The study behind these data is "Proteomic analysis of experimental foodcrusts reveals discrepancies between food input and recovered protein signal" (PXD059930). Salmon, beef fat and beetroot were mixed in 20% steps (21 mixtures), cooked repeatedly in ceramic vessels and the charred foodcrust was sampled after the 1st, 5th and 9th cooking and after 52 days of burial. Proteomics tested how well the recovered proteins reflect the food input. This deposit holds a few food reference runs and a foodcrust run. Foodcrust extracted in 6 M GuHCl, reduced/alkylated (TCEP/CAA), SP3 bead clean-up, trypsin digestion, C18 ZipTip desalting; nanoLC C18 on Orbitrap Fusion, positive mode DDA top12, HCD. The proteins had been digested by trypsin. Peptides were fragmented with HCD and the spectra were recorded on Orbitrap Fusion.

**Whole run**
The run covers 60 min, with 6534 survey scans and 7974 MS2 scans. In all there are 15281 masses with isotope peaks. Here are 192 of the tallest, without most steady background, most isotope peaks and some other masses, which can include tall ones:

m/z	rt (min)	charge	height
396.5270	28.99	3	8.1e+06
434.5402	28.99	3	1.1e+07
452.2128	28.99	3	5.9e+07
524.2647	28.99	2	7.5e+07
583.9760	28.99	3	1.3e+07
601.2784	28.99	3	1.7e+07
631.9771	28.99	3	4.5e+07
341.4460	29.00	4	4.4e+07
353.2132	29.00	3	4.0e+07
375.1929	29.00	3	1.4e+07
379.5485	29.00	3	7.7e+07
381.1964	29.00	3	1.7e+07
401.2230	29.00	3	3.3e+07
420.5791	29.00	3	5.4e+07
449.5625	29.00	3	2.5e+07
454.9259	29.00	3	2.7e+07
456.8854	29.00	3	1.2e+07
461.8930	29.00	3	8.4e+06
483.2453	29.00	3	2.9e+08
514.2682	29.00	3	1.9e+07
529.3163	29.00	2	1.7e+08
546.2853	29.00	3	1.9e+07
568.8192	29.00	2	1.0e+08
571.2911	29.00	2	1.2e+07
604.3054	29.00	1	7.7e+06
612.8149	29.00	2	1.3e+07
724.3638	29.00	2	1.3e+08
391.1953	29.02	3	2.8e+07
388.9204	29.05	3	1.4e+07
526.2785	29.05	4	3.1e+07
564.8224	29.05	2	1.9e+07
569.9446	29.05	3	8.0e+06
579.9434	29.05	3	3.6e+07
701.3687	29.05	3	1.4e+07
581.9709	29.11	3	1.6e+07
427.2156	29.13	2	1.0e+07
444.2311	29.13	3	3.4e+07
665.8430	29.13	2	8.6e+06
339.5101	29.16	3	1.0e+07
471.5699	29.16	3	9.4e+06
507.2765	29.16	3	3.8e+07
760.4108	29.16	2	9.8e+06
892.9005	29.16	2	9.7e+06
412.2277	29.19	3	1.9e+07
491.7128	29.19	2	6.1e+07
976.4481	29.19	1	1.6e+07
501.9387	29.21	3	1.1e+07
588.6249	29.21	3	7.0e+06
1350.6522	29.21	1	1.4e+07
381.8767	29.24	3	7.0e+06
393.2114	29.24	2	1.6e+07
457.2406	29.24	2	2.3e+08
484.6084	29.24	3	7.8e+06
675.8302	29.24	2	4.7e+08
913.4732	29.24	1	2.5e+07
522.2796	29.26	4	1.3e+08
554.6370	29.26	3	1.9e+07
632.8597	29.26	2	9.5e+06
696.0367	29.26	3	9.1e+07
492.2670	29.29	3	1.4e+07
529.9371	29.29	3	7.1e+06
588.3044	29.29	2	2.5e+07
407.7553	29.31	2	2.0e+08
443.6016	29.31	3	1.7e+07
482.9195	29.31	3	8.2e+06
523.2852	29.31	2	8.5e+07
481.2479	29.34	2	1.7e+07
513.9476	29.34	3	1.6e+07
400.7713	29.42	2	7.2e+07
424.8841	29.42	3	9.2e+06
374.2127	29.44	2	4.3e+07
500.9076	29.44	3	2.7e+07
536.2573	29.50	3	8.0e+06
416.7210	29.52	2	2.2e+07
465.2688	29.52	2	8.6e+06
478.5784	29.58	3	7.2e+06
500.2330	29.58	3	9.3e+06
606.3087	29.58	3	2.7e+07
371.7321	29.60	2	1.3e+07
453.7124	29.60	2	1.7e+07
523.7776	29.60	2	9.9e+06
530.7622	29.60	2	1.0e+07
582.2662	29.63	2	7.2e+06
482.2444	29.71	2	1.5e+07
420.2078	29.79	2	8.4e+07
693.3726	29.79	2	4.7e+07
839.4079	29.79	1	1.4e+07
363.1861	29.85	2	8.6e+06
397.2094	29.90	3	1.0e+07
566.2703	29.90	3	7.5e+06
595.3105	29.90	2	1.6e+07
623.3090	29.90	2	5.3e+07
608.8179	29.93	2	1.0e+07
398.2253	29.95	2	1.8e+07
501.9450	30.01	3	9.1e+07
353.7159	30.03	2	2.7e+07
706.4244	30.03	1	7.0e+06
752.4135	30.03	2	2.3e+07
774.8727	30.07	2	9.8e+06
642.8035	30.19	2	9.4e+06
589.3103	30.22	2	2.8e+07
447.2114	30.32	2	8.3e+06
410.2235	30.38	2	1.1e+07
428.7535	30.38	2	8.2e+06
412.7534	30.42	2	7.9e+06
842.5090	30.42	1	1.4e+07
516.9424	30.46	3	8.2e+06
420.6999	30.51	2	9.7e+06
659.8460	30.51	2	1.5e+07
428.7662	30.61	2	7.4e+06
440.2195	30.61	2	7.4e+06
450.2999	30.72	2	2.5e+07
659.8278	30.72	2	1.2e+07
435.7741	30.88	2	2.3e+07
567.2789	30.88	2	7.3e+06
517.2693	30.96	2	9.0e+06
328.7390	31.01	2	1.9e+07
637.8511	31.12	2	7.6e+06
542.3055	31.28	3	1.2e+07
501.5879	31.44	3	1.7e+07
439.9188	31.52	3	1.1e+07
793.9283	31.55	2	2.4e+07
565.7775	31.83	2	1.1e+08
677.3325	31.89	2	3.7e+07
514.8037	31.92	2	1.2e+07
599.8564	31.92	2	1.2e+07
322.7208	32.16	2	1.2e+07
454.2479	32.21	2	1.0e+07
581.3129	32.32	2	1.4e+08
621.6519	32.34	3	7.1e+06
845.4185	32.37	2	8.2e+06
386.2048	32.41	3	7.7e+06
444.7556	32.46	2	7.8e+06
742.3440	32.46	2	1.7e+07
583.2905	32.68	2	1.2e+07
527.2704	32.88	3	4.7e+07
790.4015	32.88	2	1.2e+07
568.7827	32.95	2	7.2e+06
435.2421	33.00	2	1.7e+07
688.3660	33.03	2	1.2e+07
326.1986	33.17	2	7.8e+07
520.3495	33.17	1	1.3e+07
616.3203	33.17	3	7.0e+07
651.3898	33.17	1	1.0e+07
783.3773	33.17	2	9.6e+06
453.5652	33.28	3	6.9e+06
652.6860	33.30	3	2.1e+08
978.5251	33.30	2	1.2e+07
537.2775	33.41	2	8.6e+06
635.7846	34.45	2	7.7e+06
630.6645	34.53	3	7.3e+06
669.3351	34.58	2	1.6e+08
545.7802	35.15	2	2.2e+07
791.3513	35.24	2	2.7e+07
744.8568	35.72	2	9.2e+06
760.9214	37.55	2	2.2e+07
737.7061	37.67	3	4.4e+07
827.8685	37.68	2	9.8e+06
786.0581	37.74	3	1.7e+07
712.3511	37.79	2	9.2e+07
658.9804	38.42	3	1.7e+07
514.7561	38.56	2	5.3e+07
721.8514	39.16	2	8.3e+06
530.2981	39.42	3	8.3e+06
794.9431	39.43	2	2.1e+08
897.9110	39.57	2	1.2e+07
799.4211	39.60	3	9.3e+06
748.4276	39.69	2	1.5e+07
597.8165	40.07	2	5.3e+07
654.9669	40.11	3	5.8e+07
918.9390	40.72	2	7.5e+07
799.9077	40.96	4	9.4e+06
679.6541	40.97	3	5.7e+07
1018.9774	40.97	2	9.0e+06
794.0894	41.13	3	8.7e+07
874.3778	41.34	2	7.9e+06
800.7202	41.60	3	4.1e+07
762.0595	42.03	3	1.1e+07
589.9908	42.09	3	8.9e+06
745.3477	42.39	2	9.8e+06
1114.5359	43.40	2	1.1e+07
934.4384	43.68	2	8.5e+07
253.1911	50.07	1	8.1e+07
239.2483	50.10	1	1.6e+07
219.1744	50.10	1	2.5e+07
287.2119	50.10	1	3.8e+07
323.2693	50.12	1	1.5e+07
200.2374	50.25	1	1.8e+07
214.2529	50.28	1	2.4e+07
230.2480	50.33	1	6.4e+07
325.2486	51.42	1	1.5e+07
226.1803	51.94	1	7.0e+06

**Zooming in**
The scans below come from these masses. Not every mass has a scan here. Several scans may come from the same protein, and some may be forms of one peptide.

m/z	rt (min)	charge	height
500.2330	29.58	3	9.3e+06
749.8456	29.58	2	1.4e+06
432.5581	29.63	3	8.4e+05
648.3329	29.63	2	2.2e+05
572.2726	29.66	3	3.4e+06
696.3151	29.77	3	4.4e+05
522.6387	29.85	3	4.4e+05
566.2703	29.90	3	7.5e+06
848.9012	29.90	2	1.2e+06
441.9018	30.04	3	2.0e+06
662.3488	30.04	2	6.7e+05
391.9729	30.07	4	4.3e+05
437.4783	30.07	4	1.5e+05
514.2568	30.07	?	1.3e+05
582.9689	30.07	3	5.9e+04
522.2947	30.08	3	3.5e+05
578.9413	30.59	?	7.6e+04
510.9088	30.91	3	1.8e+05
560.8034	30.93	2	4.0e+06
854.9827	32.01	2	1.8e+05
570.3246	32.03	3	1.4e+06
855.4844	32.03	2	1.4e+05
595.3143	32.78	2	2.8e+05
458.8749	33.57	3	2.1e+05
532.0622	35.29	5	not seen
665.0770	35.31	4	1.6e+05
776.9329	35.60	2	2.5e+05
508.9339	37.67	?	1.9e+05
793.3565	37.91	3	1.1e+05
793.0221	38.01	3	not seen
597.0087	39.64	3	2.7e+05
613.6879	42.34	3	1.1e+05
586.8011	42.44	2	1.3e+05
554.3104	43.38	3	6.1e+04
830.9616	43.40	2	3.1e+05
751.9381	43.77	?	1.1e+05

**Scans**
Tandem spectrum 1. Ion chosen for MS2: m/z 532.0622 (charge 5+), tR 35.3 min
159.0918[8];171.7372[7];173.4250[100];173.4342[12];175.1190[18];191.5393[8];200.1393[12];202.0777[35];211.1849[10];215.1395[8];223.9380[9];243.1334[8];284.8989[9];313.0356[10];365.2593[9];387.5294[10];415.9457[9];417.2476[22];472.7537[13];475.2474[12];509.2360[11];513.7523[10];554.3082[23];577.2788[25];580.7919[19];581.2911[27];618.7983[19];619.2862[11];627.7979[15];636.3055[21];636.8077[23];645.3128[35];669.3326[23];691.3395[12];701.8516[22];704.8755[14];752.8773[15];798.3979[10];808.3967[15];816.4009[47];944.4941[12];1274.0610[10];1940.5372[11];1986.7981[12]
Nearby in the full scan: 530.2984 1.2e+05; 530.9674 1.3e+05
Peptide: AKELHEWMQTLESEKFDHIER (near certain, 99%)
Fragment ions:
175.1190,y1
417.2476,y3
554.3082,y4
669.3326,y5
816.4009,y6
944.4941,y7
472.7537,y7++
580.7919,y9++
387.5294,y9+++
645.3128,y10++
701.8516,y11++
200.1393,b2
577.2788,b9++
627.7979,b10++
798.3979,y6-H2O
636.3055,y10-H2O++
636.8077,y10-NH3++
691.3395,b6-NH3
618.7983,b10-H2O++
619.2862,b10-NH3++
215.1395,int(TL)
243.1334,int(EL)
509.2360,int(ELHE)
159.0918,imm(W)
581.2911,y9++ 13C

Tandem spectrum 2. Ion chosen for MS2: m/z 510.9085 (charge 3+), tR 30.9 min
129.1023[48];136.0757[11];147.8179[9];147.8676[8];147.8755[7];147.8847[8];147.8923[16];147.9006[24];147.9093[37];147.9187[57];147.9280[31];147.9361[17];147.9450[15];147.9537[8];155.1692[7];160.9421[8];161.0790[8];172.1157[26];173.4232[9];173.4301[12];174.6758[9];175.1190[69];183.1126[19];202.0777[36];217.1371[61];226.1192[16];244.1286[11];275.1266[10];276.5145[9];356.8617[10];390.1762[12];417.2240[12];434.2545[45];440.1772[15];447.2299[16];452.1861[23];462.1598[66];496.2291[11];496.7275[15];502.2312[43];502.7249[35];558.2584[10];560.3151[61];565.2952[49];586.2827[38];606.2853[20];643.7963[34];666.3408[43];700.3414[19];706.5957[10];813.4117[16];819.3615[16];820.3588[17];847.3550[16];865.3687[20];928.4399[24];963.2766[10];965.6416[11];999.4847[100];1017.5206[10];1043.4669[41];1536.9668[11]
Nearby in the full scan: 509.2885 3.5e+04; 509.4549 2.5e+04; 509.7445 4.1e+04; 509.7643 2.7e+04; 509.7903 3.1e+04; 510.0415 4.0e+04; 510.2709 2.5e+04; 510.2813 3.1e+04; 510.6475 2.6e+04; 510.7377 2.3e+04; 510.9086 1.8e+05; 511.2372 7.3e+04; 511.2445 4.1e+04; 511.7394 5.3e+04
Peptide: MLDKDDFTMMKR (near certain, 99%)
Fragment ions:
175.1190,y1
434.2545,y3
565.2952,y4
666.3408,y5
813.4117,y6
928.4399,y7
1043.4669,y8
586.2827,y9++
643.7963,y10++
700.3414,y11++
865.3687,b7
417.2240,y3-NH3
217.1371,a2

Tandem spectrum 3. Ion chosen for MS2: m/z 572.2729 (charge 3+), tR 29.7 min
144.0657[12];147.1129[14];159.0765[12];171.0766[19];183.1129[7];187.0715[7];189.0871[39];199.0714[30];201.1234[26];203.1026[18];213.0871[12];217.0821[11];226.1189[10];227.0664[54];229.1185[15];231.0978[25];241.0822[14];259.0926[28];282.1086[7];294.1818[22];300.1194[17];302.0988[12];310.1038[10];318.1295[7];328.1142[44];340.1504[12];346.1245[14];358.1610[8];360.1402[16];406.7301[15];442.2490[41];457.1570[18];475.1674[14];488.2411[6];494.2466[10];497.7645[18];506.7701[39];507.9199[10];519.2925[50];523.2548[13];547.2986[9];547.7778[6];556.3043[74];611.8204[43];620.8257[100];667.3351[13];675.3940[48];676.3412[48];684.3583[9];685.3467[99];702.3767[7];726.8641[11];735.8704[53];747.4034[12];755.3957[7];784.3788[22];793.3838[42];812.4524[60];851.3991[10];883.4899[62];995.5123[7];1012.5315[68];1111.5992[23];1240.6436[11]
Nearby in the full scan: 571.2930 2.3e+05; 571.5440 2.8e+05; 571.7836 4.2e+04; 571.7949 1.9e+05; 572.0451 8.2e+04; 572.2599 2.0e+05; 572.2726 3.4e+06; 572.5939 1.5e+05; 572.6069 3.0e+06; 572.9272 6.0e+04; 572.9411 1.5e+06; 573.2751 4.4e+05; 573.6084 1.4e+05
Peptide: (+42.01)-SDTEEVEAHRPQFK (near certain, 99%)
Fragment ions:
147.1129,y1
294.1818,y2
519.2925,y4
675.3940,y5
812.4524,y6
406.7301,y6++
883.4899,y7
442.2490,y7++
1012.5315,y8
506.7701,y8++
1111.5992,y9
556.3043,y9++
1240.6436,y10
620.8257,y10++
685.3467,y11++
735.8704,y12++
793.3838,y13++
346.1245,b3
475.1674,b4
995.5123,y8-NH3
497.7645,y8-H2O++
547.2986,y9-H2O++
611.8204,y10-H2O++
676.3412,y11-H2O++
726.8641,y12-H2O++
784.3788,y13-H2O++
227.0664,b2-H2O
328.1142,b3-H2O
457.1570,b4-H2O
217.0821,a2
318.1295,a3
201.1234,int(EV-CO)
203.1026,int(TE-CO)
213.0871,int(TE-H2O)
226.1189,int(PQ)
229.1185,int(EV)
231.0978,int(TE)
241.0822,int(EE-H2O)
259.0926,int(EE)
340.1504,int(EEV-H2O)
358.1610,int(EEV)
360.1402,int(TEE)
494.2466,int(EAHR)

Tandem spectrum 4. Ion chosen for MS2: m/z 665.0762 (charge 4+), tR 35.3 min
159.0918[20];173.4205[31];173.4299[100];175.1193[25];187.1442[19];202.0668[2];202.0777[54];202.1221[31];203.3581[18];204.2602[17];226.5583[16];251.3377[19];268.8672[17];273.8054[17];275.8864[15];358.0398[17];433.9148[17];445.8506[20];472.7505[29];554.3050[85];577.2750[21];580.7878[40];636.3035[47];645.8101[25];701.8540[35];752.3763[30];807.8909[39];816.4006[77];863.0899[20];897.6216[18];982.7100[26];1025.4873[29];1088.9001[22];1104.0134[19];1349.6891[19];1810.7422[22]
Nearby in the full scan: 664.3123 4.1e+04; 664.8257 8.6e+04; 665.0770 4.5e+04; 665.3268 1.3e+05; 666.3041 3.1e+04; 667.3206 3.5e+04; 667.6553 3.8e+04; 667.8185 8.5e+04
Peptide: AKELHEWMQTLESEKFDHIER as its M+1 isotope (very likely, 90%)
Fragment ions:
175.1193,y1
554.3050,y4
816.4006,y6
472.7505,y7++
580.7878,y9++
701.8540,y11++
752.3763,y12++
1025.4873,b8
577.2750,b9++
636.3035,y10-H2O++
807.8909,y13-NH3++
159.0918,imm(W)

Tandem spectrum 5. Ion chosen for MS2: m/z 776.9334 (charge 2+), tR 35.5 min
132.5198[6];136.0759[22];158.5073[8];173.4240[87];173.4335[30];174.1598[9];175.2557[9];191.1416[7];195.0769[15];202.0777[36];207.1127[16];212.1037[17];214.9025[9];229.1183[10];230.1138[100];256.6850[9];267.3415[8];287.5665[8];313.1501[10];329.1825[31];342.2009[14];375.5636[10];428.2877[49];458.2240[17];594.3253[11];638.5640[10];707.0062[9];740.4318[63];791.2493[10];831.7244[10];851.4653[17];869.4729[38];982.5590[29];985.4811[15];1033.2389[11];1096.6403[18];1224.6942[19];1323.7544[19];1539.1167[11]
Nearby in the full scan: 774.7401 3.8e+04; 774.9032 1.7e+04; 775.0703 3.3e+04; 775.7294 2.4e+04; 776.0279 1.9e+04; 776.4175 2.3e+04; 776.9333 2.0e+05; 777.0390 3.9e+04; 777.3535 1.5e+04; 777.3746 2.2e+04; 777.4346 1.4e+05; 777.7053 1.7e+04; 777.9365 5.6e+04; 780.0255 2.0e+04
Peptide: TQVELIEPTNPALK (near certain, 99%)
Fragment ions:
428.2877,y4
740.4318,y7
869.4729,y8
982.5590,y9
1224.6942,y11
1323.7544,y12
230.1138,b2
329.1825,b3
458.2240,b4
851.4653,y8-H2O
212.1037,b2-H2O
229.1183,int(VE)
313.1501,int(PTN)
342.2009,int(VEL)
594.3253,int(PTNPAL)

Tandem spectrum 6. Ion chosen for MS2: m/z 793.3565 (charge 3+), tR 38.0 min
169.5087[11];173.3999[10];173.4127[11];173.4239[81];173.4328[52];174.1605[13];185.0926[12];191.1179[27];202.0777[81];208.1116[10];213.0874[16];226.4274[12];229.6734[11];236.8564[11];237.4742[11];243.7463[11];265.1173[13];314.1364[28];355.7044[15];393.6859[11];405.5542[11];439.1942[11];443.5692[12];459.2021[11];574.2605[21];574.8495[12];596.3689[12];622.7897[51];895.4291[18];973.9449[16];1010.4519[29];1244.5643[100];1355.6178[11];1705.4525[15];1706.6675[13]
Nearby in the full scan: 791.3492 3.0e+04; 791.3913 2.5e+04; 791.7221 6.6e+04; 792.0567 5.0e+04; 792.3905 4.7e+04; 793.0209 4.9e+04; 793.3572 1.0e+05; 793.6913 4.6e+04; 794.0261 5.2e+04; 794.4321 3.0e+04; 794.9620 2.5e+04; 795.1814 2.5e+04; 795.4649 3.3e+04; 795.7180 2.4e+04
Peptide: AFPDTYFYQPHDSETAQGFR as its M+1 isotope (very likely, 90%)
Fragment ions:
895.4291,y8
1010.4519,y9
574.2605,y10++
1244.5643,y11
622.7897,y11++
973.9449,y16++
1355.6178,y12-NH3
191.1179,a2
314.1364,int(PDT)

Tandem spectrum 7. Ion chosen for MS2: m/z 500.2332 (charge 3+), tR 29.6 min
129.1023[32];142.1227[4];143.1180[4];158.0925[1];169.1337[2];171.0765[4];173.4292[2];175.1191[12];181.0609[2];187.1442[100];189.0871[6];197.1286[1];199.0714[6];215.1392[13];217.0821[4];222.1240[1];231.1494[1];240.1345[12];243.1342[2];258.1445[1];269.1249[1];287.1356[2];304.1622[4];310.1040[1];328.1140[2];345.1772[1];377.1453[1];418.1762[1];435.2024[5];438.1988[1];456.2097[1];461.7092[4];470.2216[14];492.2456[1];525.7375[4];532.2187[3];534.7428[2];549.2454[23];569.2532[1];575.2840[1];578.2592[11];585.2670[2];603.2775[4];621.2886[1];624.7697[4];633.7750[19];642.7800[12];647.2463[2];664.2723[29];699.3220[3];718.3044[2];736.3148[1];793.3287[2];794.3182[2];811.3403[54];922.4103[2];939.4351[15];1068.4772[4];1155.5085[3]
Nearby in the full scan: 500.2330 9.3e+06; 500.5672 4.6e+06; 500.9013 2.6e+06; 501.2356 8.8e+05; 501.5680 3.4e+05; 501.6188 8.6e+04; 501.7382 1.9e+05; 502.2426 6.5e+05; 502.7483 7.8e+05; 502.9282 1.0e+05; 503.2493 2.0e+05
Peptide: TLESEKFDNMER (near certain, 99%)
Fragment ions:
175.1191,y1
304.1622,y2
435.2024,y3
549.2454,y4
664.2723,y5
811.3403,y6
939.4351,y7
470.2216,y7++
1068.4772,y8
534.7428,y8++
1155.5085,y9
578.2592,y9++
642.7800,y10++
699.3220,y11++
215.1392,b2
158.0925,y1-NH3
287.1356,y2-NH3
418.1762,y3-NH3
532.2187,y4-NH3
647.2463,y5-NH3
793.3287,y6-H2O
794.3182,y6-NH3
922.4103,y7-NH3
461.7092,y7-NH3++
525.7375,y8-H2O++
569.2532,y9-H2O++
633.7750,y10-H2O++
197.1286,b2-H2O
187.1442,a2
189.0871,int(ES-CO)
199.0714,int(ES-H2O)
217.0821,int(ES)
240.1345,int(EK-H2O)
243.1342,int(LE)
258.1445,int(EK)
345.1772,int(SEK)
377.1453,int(FDN)
492.2456,int(SEKF)

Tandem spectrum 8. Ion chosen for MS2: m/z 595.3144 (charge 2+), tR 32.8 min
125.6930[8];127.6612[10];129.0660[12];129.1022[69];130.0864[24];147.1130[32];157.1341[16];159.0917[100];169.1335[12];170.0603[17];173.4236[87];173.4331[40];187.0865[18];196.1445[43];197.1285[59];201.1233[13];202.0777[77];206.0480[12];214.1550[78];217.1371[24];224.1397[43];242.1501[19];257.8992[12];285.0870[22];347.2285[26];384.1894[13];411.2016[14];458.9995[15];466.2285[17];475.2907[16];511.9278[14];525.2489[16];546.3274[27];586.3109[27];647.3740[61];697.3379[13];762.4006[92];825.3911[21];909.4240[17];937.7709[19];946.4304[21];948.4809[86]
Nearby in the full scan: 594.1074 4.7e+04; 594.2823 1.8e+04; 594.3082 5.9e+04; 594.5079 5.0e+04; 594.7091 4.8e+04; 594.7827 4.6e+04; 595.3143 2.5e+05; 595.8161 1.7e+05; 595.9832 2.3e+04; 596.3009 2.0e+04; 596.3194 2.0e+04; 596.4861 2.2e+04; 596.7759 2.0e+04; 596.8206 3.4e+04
Peptide: QLWDTAQTVK (near certain, 99%)
Fragment ions:
147.1130,y1
347.2285,y3
475.2907,y4
546.3274,y5
647.3740,y6
762.4006,y7
948.4809,y8
242.1501,b2
129.1022,y1-H2O
130.0864,y1-NH3
466.2285,y8-NH3++
224.1397,b2-H2O
411.2016,b3-NH3
525.2489,b4-H2O
697.3379,b6-H2O
825.3911,b7-H2O
214.1550,a2
586.3109,precursor-H2O++
201.1233,int(TV)
159.0917,imm(W)

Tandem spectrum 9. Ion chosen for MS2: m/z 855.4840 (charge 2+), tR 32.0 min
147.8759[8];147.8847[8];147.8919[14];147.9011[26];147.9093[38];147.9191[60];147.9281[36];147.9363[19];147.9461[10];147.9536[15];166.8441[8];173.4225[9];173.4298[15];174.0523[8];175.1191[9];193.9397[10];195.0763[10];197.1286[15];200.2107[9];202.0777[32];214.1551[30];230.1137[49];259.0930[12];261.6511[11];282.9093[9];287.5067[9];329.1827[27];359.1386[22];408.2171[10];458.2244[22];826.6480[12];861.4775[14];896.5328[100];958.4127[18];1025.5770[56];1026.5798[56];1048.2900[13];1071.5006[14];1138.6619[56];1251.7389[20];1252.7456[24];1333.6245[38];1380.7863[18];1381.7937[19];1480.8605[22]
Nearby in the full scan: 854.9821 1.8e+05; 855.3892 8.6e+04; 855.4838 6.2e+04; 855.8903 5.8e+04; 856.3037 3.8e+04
Peptide: TQVELIEPTNPALKR as its M+1 isotope (near certain, 99%)
Fragment ions:
175.1191,y1
896.5328,y8
1025.5770,y9
1138.6619,y10
1251.7389,y11
1380.7863,y12
230.1137,b2
329.1827,b3
458.2244,b4
1026.5798,y9 13C
1252.7456,y11 13C
1381.7937,y12 13C

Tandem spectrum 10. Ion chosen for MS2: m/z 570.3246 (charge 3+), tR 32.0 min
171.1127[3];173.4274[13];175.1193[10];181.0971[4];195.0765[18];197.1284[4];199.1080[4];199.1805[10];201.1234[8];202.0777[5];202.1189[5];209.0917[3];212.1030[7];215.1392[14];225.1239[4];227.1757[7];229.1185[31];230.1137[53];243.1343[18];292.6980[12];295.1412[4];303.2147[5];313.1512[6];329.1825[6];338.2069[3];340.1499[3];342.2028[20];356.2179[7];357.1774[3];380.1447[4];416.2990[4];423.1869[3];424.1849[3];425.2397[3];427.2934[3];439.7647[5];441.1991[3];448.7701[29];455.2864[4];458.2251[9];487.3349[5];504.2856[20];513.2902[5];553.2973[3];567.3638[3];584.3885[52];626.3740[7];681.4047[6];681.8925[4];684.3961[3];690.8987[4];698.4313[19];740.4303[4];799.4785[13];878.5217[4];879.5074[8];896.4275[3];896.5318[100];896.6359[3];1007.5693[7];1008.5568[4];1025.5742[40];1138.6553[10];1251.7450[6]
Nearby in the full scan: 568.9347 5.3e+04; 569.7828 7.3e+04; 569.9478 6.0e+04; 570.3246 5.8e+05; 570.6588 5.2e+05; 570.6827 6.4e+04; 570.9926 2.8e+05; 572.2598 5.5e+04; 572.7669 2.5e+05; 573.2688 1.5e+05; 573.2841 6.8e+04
Compared with scan 5, this peptide measures about 156.10 Da heavier. Shared peaks include scan 5's b2, b3 and b4. Moved by the same mass: scan 5's y4 to 584.3885 (y5 here), y7 to 896.5318 (y8 here), y8 to 1025.5742 (y9 here), y9 to 1138.6553 (y10 here).
Peptide: TQVELIEPTNPALKR (near certain, 99%)
Fragment ions:
175.1193,y1
303.2147,y2
416.2990,y3
487.3349,y4
584.3885,y5
292.6980,y5++
698.4313,y6
799.4785,y7
896.5318,y8
448.7701,y8++
1025.5742,y9
513.2902,y9++
1138.6553,y10
1251.7450,y11
626.3740,y11++
690.8987,y12++
740.4303,y13++
230.1137,b2
329.1825,b3
458.2251,b4
684.3961,b6
567.3638,y5-NH3
681.4047,y6-NH3
878.5217,y8-H2O
879.5074,y8-NH3
439.7647,y8-H2O++
1007.5693,y9-H2O
1008.5568,y9-NH3
504.2856,y9-H2O++
681.8925,y12-H2O++
212.1030,b2-H2O
441.1991,b4-NH3
553.2973,b5-H2O
202.1189,a2
171.1127,int(PT-CO)
181.0971,int(PT-H2O)
199.1080,int(PT)
199.1805,int(LI-CO)
201.1234,int(VE-CO)
215.1392,int(EL-CO)
225.1239,int(EL-H2O)
227.1757,int(LI)
229.1185,int(VE)
243.1343,int(EL)
295.1412,int(PTN-H2O)
313.1512,int(PTN)
338.2069,int(ELI-H2O)
342.2028,int(VEL)
356.2179,int(ELI)
357.1774,int(QVE)
455.2864,int(VELI)

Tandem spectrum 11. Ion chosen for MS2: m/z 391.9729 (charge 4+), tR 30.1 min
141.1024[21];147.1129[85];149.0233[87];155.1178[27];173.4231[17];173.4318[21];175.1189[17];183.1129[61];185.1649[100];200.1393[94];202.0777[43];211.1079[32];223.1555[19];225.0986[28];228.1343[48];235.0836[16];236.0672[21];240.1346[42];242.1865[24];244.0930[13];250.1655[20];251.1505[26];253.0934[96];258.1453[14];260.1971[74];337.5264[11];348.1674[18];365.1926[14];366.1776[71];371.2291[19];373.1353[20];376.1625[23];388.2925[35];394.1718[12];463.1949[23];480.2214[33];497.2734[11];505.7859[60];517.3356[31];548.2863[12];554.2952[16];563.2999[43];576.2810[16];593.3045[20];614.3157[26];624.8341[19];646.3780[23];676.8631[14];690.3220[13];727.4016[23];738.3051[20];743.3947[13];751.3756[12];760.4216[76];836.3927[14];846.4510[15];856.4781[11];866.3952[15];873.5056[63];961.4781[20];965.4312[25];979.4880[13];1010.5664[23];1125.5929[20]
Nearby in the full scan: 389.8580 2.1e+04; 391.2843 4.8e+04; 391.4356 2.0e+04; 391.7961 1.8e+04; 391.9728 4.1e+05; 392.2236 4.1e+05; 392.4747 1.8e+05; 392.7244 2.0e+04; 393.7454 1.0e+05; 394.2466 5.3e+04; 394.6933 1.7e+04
Peptide: VLNIDHLNEEKLK (near certain, 99%)
Fragment ions:
147.1129,y1
260.1971,y2
388.2925,y3
517.3356,y4
646.3780,y5
760.4216,y6
873.5056,y7
1010.5664,y8
505.7859,y8++
337.5264,y8+++
1125.5929,y9
563.2999,y9++
676.8631,y11++
242.1865,y2-H2O
250.1655,y4-H2O++
743.3947,y6-NH3
856.4781,y7-NH3
497.2734,y8-NH3++
554.2952,y9-H2O++
185.1649,a2
365.1926,int(HLN)
366.1776,int(IDH)
371.2291,int(EKL)
373.1353,int(NEE)
480.2214,int(NIDH)

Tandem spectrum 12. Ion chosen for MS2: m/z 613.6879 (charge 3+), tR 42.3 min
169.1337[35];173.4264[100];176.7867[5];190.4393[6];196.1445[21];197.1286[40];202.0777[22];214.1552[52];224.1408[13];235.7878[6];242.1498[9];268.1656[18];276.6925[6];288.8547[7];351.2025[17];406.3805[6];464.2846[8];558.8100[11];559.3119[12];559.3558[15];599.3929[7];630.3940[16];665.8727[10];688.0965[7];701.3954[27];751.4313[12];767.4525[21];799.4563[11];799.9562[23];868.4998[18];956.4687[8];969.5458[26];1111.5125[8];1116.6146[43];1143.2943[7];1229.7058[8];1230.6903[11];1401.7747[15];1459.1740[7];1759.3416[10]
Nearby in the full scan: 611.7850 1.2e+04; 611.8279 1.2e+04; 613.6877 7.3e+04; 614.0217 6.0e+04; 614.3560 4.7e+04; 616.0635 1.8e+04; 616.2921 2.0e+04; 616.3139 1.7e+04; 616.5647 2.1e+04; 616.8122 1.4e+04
Peptide: QLPVATIFTTHATLLGR (near certain, 99%)
Fragment ions:
559.3558,y5
630.3940,y6
767.4525,y7
868.4998,y8
969.5458,y9
1116.6146,y10
558.8100,y10++
1229.7058,y11
665.8727,y12++
1401.7747,y13
701.3954,y13++
799.4563,y15++
242.1498,b2
224.1408,b2-H2O
214.1552,a2
169.1337,int(PV-CO)
197.1286,int(PV)
268.1656,int(PVA)
559.3119,y10++ 13C

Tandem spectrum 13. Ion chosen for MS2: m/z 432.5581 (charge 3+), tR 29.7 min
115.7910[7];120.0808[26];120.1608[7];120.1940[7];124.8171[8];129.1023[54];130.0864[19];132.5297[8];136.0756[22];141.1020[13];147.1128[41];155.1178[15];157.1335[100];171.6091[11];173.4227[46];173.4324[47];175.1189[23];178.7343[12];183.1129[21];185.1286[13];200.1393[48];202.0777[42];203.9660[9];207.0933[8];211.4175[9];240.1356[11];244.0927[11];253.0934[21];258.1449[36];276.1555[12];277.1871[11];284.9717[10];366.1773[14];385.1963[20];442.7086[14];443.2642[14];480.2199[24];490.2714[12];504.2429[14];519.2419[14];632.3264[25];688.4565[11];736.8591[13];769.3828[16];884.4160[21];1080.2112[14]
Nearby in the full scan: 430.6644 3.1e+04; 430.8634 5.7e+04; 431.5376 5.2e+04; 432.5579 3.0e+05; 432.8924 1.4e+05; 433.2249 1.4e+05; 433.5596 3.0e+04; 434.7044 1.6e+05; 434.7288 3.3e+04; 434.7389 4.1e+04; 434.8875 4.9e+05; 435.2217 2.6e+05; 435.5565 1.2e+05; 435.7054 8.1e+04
Peptide: ALNIDHLNEEK (near certain, 99%)
Fragment ions:
147.1128,y1
276.1555,y2
519.2419,y4
632.3264,y5
769.3828,y6
385.1963,y6++
884.4160,y7
442.7086,y7++
185.1286,b2
129.1023,y1-H2O
130.0864,y1-NH3
258.1449,y2-H2O
157.1335,a2
366.1773,int(IDH)
480.2199,int(NIDH)

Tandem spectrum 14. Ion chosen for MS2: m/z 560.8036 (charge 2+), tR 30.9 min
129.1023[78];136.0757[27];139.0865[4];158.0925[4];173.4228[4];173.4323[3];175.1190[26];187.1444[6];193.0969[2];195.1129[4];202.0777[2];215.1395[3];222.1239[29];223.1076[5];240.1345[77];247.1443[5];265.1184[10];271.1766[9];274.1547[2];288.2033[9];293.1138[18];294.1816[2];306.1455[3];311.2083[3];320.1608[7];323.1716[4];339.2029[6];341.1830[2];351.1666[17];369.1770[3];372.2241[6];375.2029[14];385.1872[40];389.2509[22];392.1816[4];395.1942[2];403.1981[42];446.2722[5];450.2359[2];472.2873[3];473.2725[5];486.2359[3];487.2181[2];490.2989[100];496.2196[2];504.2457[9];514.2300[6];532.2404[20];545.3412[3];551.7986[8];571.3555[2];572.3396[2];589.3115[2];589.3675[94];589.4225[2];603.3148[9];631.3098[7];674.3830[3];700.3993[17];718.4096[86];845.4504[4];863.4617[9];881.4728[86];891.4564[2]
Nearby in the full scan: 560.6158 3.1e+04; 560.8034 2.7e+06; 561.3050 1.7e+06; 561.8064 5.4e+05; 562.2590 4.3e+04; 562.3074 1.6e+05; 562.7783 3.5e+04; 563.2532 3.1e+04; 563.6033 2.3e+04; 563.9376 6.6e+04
Peptide: (-17.03)-QKYEVTTLR (near certain, 99%)
Fragment ions:
175.1190,y1
288.2033,y2
389.2509,y3
490.2989,y4
589.3675,y5
718.4096,y6
881.4728,y7
240.1345,b2
403.1981,b3
532.2404,b4
631.3098,b5
158.0925,y1-NH3
271.1766,y2-NH3
372.2241,y3-NH3
472.2873,y4-H2O
473.2725,y4-NH3
571.3555,y5-H2O
572.3396,y5-NH3
700.3993,y6-H2O
863.4617,y7-H2O
222.1239,b2-H2O
223.1076,b2-NH3
385.1872,b3-H2O
514.2300,b4-H2O
375.2029,a3
504.2457,a4
603.3148,a5
551.7986,precursor-H2O++
187.1444,int(TL-CO)
215.1395,int(TL)
265.1184,int(YE-CO)
293.1138,int(YE)
392.1816,int(YEV)
136.0757,imm(Y)

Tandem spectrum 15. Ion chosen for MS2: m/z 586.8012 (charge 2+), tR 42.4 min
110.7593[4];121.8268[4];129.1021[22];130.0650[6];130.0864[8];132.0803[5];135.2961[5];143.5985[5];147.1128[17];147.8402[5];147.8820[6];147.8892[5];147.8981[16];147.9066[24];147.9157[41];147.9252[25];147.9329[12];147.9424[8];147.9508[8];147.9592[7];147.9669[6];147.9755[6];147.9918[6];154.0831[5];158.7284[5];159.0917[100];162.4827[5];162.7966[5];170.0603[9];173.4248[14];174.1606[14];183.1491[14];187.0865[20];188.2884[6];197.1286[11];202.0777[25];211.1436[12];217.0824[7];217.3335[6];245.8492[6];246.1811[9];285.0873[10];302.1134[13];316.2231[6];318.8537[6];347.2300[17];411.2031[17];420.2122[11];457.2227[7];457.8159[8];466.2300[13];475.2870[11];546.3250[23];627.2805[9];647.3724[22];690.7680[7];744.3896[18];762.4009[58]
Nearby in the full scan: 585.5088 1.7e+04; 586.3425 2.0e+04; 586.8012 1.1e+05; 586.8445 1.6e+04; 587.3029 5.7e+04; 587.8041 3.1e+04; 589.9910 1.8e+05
Compared with scan 8, this peptide measures about 17.03 Da lighter. Recurring here: scan 8's y1, y3, y4, y5, y6 and y7.
Peptide: (-17.03)-QLWDTAQTVK (near certain, 99%)
Fragment ions:
147.1128,y1
246.1811,y2
347.2300,y3
475.2870,y4
546.3250,y5
647.3724,y6
762.4009,y7
411.2031,b3
627.2805,b5
129.1021,y1-H2O
130.0864,y1-NH3
744.3896,y7-H2O
466.2300,y8-NH3++
197.1286,a2
217.0824,int(DT)
302.1134,int(WD)
159.0917,imm(W)

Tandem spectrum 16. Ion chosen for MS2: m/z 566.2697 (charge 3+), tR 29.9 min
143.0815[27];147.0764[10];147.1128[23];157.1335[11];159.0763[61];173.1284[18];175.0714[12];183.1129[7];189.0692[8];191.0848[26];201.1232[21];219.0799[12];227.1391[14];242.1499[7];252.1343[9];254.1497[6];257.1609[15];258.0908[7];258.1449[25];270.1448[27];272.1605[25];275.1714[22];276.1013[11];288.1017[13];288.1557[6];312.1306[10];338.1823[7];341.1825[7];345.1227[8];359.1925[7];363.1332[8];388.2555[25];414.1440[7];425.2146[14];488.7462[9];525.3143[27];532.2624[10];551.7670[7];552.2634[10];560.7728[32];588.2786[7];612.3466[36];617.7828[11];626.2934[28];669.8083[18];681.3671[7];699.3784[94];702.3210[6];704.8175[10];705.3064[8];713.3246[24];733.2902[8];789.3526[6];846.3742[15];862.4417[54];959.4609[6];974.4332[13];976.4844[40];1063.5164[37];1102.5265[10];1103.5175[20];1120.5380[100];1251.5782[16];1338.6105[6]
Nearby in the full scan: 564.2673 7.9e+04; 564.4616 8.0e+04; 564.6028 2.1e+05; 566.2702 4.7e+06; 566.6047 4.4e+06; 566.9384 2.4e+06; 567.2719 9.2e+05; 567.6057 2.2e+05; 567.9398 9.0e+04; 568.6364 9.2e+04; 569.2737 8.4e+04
Peptide: SALSSMGSNYSSHLQK (near certain, 99%)
Fragment ions:
147.1128,y1
275.1714,y2
388.2555,y3
525.3143,y4
612.3466,y5
699.3784,y6
862.4417,y7
976.4844,y8
488.7462,y8++
1063.5164,y9
532.2624,y9++
1120.5380,y10
560.7728,y10++
1251.5782,y11
626.2934,y11++
1338.6105,y12
669.8083,y12++
713.3246,y13++
159.0763,b2
272.1605,b3
359.1925,b4
257.1609,y2-H2O
258.1449,y2-NH3
681.3671,y6-H2O
959.4609,y8-NH3
1102.5265,y10-H2O
1103.5175,y10-NH3
551.7670,y10-H2O++
552.2634,y10-NH3++
617.7828,y11-NH3++
704.8175,y13-NH3++
254.1497,b3-H2O
341.1825,b4-H2O
147.0764,int(SS-CO)
173.1284,int(LS-CO)
175.0714,int(SS)
183.1129,int(LS-H2O)
189.0692,int(MG)
191.0848,int(SM-CO)
201.1232,int(LS)
219.0799,int(SM)
242.1499,int(LQ)
258.0908,int(SMG-H2O)
270.1448,int(LSS-H2O)
276.1013,int(SMG)
288.1557,int(LSS)
312.1306,int(SSH)
338.1823,int(SHL)
363.1332,int(SSMG)
425.2146,int(SSHL)

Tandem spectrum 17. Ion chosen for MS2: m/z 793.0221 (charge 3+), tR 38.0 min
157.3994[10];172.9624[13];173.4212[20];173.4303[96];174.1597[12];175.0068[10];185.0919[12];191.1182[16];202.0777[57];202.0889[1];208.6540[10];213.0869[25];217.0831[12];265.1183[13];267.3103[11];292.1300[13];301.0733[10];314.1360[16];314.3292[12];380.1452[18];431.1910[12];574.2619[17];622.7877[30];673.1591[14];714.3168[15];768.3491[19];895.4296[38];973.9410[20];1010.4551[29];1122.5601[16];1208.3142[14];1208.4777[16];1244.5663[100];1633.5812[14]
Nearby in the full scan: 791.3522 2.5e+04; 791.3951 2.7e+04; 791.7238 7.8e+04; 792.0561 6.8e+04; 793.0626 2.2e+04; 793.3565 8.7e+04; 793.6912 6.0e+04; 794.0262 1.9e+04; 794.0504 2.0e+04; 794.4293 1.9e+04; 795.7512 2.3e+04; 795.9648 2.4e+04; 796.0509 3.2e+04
Peptide: AFPDTYFYQPHDSETAQGFR (very likely, 90%)
Fragment ions:
895.4296,y8
1010.4551,y9
574.2619,y10++
1244.5663,y11
622.7877,y11++
768.3491,y13++
973.9410,y16++
431.1910,b4
191.1182,a2
314.1360,int(PDT)
380.1452,int(DTY)

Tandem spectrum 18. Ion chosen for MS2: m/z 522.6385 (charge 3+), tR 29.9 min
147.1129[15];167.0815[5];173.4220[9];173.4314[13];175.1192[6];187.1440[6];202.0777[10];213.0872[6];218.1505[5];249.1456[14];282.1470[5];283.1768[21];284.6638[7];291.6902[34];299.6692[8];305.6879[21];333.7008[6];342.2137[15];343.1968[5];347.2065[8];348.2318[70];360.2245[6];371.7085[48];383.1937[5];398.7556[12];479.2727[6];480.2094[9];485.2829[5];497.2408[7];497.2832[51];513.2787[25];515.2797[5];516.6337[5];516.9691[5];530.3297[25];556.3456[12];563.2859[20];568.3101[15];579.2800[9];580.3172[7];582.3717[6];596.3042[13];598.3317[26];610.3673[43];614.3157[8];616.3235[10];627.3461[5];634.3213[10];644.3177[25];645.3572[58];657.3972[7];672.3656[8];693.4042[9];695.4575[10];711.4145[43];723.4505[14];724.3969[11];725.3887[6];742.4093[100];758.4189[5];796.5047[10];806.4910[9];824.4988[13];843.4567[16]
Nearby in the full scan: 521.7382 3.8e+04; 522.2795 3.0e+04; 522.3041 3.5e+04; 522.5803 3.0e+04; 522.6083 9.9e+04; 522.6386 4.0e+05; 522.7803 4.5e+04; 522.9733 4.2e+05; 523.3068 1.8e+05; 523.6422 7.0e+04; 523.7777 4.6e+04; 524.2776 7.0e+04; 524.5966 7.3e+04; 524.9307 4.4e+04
Peptide: RKPDIITPN(+0.98)GLNVK (near certain, 99%)
Fragment ions:
147.1129,y1
360.2245,y3
530.3297,y5
645.3572,y6
742.4093,y7
371.7085,y7++
843.4567,y8
497.2832,b4
249.1456,b4++
610.3673,b5
305.6879,b5++
723.4505,b6
824.4988,b7
342.2137,y3-H2O
343.1968,y3-NH3
725.3887,y7-NH3
479.2727,b4-H2O
806.4910,b7-H2O
582.3717,a5
695.4575,a6
796.5047,a7
516.6337,precursor-H2O+++
213.0872,int(PD)
383.1937,int(PN(+0.98)GL)
596.3042,int(PN(+0.98)GLNV)
516.9691,precursor-H2O+++ 13C

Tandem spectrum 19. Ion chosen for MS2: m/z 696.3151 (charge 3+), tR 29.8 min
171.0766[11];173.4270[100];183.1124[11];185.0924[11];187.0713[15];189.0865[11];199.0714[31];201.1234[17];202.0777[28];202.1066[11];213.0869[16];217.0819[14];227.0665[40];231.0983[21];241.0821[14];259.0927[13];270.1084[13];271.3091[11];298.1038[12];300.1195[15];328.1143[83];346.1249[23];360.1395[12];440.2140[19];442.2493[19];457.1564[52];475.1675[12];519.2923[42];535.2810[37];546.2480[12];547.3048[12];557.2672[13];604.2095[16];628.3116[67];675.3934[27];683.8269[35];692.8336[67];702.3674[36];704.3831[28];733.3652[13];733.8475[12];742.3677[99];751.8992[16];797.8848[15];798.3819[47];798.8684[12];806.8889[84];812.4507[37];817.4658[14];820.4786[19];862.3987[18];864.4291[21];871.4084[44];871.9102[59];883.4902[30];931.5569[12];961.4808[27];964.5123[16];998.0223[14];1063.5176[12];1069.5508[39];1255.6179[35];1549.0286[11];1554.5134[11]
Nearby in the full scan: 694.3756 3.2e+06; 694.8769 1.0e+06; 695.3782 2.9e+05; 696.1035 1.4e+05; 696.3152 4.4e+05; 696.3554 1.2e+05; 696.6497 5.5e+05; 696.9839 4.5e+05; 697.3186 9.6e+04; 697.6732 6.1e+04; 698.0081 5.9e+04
Peptide: (+42.01)-SDTEEVEGEGEAHRPQFK (near certain, 99%)
Fragment ions:
519.2923,y4
675.3934,y5
812.4507,y6
883.4902,y7
442.2493,y7++
1069.5508,y9
535.2810,y9++
1255.6179,y11
628.3116,y11++
692.8336,y12++
742.3677,y13++
806.8889,y14++
871.4084,y15++
346.1249,b3
475.1675,b4
604.2095,b5
683.8269,y12-H2O++
733.3652,y13-H2O++
733.8475,y13-NH3++
797.8848,y14-H2O++
798.3819,y14-NH3++
862.3987,y15-H2O++
227.0665,b2-H2O
328.1143,b3-H2O
457.1564,b4-H2O
217.0819,a2
187.0713,int(EG)
213.0869,int(TE-H2O)
231.0983,int(TE)
241.0821,int(EE-H2O)
259.0927,int(EE)
360.1395,int(TEE)
871.9102,y15++ 13C

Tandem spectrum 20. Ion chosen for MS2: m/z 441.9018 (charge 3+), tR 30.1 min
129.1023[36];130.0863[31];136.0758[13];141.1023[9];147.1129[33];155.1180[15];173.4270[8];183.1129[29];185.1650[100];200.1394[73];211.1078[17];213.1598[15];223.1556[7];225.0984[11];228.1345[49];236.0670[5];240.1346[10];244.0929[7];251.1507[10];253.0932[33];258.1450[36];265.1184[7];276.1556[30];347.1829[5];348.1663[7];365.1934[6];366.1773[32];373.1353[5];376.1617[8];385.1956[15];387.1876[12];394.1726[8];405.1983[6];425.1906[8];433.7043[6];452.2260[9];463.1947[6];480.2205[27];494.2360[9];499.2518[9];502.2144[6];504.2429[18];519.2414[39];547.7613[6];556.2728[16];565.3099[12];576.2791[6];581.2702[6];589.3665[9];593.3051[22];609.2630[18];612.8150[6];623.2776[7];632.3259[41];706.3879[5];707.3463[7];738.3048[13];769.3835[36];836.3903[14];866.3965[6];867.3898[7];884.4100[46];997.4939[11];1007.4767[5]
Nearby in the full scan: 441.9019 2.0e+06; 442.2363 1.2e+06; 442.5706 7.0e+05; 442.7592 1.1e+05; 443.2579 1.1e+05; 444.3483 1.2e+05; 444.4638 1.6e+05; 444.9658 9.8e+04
Compared with scan 11, the neutral mass is about 241.18 Da lighter. Shared peaks include that scan's y1. Moved by the same mass: scan 11's y4 to 276.1556 (y2 here), y5 to 405.1983 (y3 here), y6 to 519.2414 (y4 here), y7 to 632.3259 (y5 here), y8 to 769.3835 (y6 here).
Peptide: VLNIDHLNEEK (near certain, 99%)
Fragment ions:
147.1129,y1
276.1556,y2
405.1983,y3
519.2414,y4
632.3259,y5
769.3835,y6
385.1956,y6++
884.4100,y7
997.4939,y8
499.2518,y8++
556.2728,y9++
612.8150,y10++
213.1598,b2
129.1023,y1-H2O
130.0863,y1-NH3
258.1450,y2-H2O
387.1876,y3-H2O
502.2144,y4-NH3
866.3965,y7-H2O
867.3898,y7-NH3
433.7043,y7-H2O++
547.7613,y9-NH3++
185.1650,a2
200.1394,int(LN-CO)
223.1556,int(HL-CO)
225.0984,int(DH-CO)
228.1345,int(LN)
244.0929,int(NE)
251.1507,int(HL)
253.0932,int(DH)
365.1934,int(HLN)
366.1773,int(IDH)
373.1353,int(NEE)
480.2205,int(NIDH)
494.2360,int(HLNE)

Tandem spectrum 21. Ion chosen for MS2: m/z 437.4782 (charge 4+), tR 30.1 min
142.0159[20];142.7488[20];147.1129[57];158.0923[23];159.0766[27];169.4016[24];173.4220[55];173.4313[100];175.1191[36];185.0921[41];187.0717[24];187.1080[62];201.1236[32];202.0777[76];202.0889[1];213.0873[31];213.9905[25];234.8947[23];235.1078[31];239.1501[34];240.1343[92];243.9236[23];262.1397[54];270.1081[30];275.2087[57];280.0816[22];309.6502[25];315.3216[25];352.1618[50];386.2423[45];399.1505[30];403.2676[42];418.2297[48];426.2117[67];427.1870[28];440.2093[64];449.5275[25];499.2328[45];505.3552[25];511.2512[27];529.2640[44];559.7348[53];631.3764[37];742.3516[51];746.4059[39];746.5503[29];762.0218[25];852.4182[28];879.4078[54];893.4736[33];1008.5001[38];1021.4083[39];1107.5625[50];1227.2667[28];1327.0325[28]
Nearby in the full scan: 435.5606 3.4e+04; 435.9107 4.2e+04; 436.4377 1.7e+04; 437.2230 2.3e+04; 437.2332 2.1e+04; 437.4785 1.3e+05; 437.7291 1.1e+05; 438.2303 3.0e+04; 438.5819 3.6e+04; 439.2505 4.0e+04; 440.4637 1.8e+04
Peptide: IPDGEKVDFDDIQKK (near certain, 99%)
Fragment ions:
147.1129,y1
275.2087,y2
403.2676,y3
631.3764,y5
746.4059,y6
893.4736,y7
1008.5001,y8
1107.5625,y9
386.2423,y3-NH3

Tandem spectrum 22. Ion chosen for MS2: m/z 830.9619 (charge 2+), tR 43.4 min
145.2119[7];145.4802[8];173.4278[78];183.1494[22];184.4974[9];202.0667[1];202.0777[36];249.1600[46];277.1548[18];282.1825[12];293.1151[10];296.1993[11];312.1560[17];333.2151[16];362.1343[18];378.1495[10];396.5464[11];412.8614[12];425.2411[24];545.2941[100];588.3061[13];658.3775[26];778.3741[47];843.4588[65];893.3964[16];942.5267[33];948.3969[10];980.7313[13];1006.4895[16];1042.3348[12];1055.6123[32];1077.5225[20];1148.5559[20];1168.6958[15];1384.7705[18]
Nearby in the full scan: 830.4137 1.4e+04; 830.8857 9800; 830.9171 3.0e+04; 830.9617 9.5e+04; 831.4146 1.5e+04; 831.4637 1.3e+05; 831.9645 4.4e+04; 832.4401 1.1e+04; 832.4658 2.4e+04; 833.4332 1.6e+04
Peptide: LYESLLVGQLPDVSK (near certain, 99%)
Fragment ions:
333.2151,y3
545.2941,y5
658.3775,y6
843.4588,y8
942.5267,y9
1055.6123,y10
1168.6958,y11
1384.7705,y13
277.1548,b2
588.3061,b5-H2O
249.1600,a2
293.1151,int(YE)
312.1560,int(PDV)
425.2411,int(LPDV)

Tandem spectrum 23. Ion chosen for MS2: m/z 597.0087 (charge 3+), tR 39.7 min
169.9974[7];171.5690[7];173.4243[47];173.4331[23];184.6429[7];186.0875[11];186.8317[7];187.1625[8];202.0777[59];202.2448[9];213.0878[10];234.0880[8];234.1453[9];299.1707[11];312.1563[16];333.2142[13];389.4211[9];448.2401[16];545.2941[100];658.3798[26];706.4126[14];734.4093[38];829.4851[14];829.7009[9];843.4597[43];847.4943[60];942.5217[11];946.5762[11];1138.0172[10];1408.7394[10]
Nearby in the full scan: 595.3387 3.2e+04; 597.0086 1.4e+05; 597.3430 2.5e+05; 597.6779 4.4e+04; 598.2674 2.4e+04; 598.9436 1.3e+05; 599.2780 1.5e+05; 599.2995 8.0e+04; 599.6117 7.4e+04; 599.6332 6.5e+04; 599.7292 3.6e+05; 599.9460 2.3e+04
Relative to scan 22, the neutral mass is about 128.10 Da heavier. Shared peaks include scan 22's y3, y5, y6, y8 and y9.
Peptide: KLYESLLVGQLPDVSK (near certain, 99%)
Fragment ions:
234.1453,y2
333.2142,y3
448.2401,y4
545.2941,y5
658.3798,y6
843.4597,y8
942.5217,y9
734.4093,b6
847.4943,b7
829.4851,b7-H2O
706.4126,a6
186.0875,int(GQ)
213.0878,int(PD)
299.1707,int(GQL)
312.1563,int(PDV)

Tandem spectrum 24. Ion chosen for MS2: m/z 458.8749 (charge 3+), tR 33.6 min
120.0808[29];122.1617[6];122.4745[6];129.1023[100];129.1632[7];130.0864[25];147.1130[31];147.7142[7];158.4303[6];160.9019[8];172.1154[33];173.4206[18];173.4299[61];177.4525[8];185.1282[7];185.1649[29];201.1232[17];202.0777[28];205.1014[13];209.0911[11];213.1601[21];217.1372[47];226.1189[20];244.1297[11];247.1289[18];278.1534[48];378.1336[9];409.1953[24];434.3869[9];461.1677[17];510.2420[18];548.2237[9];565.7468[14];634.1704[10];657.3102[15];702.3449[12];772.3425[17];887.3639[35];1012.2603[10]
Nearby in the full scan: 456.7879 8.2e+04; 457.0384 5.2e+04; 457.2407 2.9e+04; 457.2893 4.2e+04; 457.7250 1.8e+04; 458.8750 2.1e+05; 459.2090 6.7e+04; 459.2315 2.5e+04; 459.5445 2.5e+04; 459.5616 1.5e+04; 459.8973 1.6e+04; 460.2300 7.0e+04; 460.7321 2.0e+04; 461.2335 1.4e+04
Compared with scan 2, the neutral mass is about 156.10 Da lighter. Shifted by that mass: that scan's y3 to 278.1534 (y2 here), y4 to 409.1953 (y3 here), y5 to 510.2420 (y4 here), y6 to 657.3102 (y5 here), y7 to 772.3425 (y6 here).
Peptide: MLDKDDFTMMK (near certain, 99%)
Fragment ions:
147.1130,y1
278.1534,y2
409.1953,y3
205.1014,y3++
510.2420,y4
657.3102,y5
772.3425,y6
887.3639,y7
565.7468,y9++
129.1023,y1-H2O
130.0864,y1-NH3
217.1372,a2
120.0808,imm(F)

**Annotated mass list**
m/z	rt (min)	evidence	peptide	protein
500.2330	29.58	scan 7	TLESEKFDNMER	Fast myotomal muscle troponin-T isoform X1 (B5DGZ6)
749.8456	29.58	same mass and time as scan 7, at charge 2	TLESEKFDNMER	Fast myotomal muscle troponin-T isoform X1 (B5DGZ6)
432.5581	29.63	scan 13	ALNIDHLNEEK	a variant or close relative of Fast myotomal muscle troponin-T isoform X1 (B5DGZ6)
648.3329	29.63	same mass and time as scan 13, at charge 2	ALNIDHLNEEK	a variant or close relative of Fast myotomal muscle troponin-T isoform X1 (B5DGZ6)
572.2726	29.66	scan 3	(+42.01)-SDTEEVEAHRPQFK	a variant or close relative of Fast myotomal muscle troponin-T isoform X1 (B5DGZ6)
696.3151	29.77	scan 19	(+42.01)-SDTEEVEGEGEAHRPQFK	Fast myotomal muscle troponin-T isoform X1 (B5DGZ6)
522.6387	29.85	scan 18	RKPDIITPN(+0.98)GLNVK	Glycogen [starch] synthase (A0ABM3EXF6)
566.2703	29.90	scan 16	SALSSMGSNYSSHLQK	Fast myotomal muscle troponin-T isoform X1 (B5DGZ6)
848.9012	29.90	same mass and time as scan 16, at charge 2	SALSSMGSNYSSHLQK	Fast myotomal muscle troponin-T isoform X1 (B5DGZ6)
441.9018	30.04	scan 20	VLNIDHLNEEK	Fast myotomal muscle troponin-T isoform X1 (B5DGZ6)
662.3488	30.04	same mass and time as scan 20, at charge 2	VLNIDHLNEEK	Fast myotomal muscle troponin-T isoform X1 (B5DGZ6)
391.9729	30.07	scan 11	VLNIDHLNEEKLK	Fast myotomal muscle troponin-T isoform X1 (B5DGZ6)
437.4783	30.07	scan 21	IPDGEKVDFDDIQKK	Fast myotomal muscle troponin-T isoform X1 (B5DGZ6)
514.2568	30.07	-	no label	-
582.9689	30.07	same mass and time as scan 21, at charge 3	IPDGEKVDFDDIQKK	Fast myotomal muscle troponin-T isoform X1 (B5DGZ6)
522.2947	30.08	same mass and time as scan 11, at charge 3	VLNIDHLNEEKLK	Fast myotomal muscle troponin-T isoform X1 (B5DGZ6)
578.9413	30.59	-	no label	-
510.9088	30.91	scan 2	MLDKDDFTMMKR	Glycogen [starch] synthase (A0ABM3EXF6)
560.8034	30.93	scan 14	(-17.03)-QKYEVTTLR	Fast myotomal muscle troponin-T isoform X1 (B5DGZ6)
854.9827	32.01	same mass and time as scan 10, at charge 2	TQVELIEPTNPALKR	Glycogen [starch] synthase (A0ABM3EXF6)
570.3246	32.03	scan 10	TQVELIEPTNPALKR	Glycogen [starch] synthase (A0ABM3EXF6)
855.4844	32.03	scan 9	TQVELIEPTNPALKR as its M+1 isotope	Glycogen [starch] synthase (A0ABM3EXF6)
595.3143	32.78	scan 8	QLWDTAQTVK	Glycogen [starch] synthase (A0ABM3EXF6)
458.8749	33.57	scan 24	MLDKDDFTMMK	Glycogen [starch] synthase (A0ABM3EXF6)
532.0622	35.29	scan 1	AKELHEWMQTLESEKFDHIER	a variant or close relative of Fast myotomal muscle troponin-T isoform X1 (B5DGZ6)
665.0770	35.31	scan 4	AKELHEWMQTLESEKFDHIER as its M+1 isotope	a variant or close relative of Fast myotomal muscle troponin-T isoform X1 (B5DGZ6)
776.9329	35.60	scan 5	TQVELIEPTNPALK	Glycogen [starch] synthase (A0ABM3EXF6)
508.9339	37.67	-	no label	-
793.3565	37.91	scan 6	AFPDTYFYQPHDSETAQGFR as its M+1 isotope	Glycogen [starch] synthase (A0ABM3EXF6)
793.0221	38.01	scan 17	AFPDTYFYQPHDSETAQGFR	Glycogen [starch] synthase (A0ABM3EXF6)
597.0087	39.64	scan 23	KLYESLLVGQLPDVSK	Glycogen [starch] synthase (A0ABM3EXF6)
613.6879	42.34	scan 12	QLPVATIFTTHATLLGR	Glycogen [starch] synthase (A0ABM3EXF6)
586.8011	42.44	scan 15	(-17.03)-QLWDTAQTVK	Glycogen [starch] synthase (A0ABM3EXF6)
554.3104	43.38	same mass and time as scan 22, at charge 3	LYESLLVGQLPDVSK	Glycogen [starch] synthase (A0ABM3EXF6)
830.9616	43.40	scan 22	LYESLLVGQLPDVSK	Glycogen [starch] synthase (A0ABM3EXF6)
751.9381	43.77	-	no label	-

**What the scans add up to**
- Scans 1, 3, 4, 7, 11, 13, 14, 16, 19, 20 and 21: 10 peptides of Fast myotomal muscle troponin-T isoform X1 (LOC100136357, B5DGZ6, Salmo salar) or of its close relatives.
- Scans 2, 5, 6, 8, 9, 10, 12, 15, 17, 18, 22, 23 and 24: 10 peptides of Glycogen [starch] synthase (LOC106606415, A0ABM3EXF6, Salmo salar). These scans cover residues 75-89, 195-211, 272-285, 388-397, 403-430 and 616-635 of its 712 residues.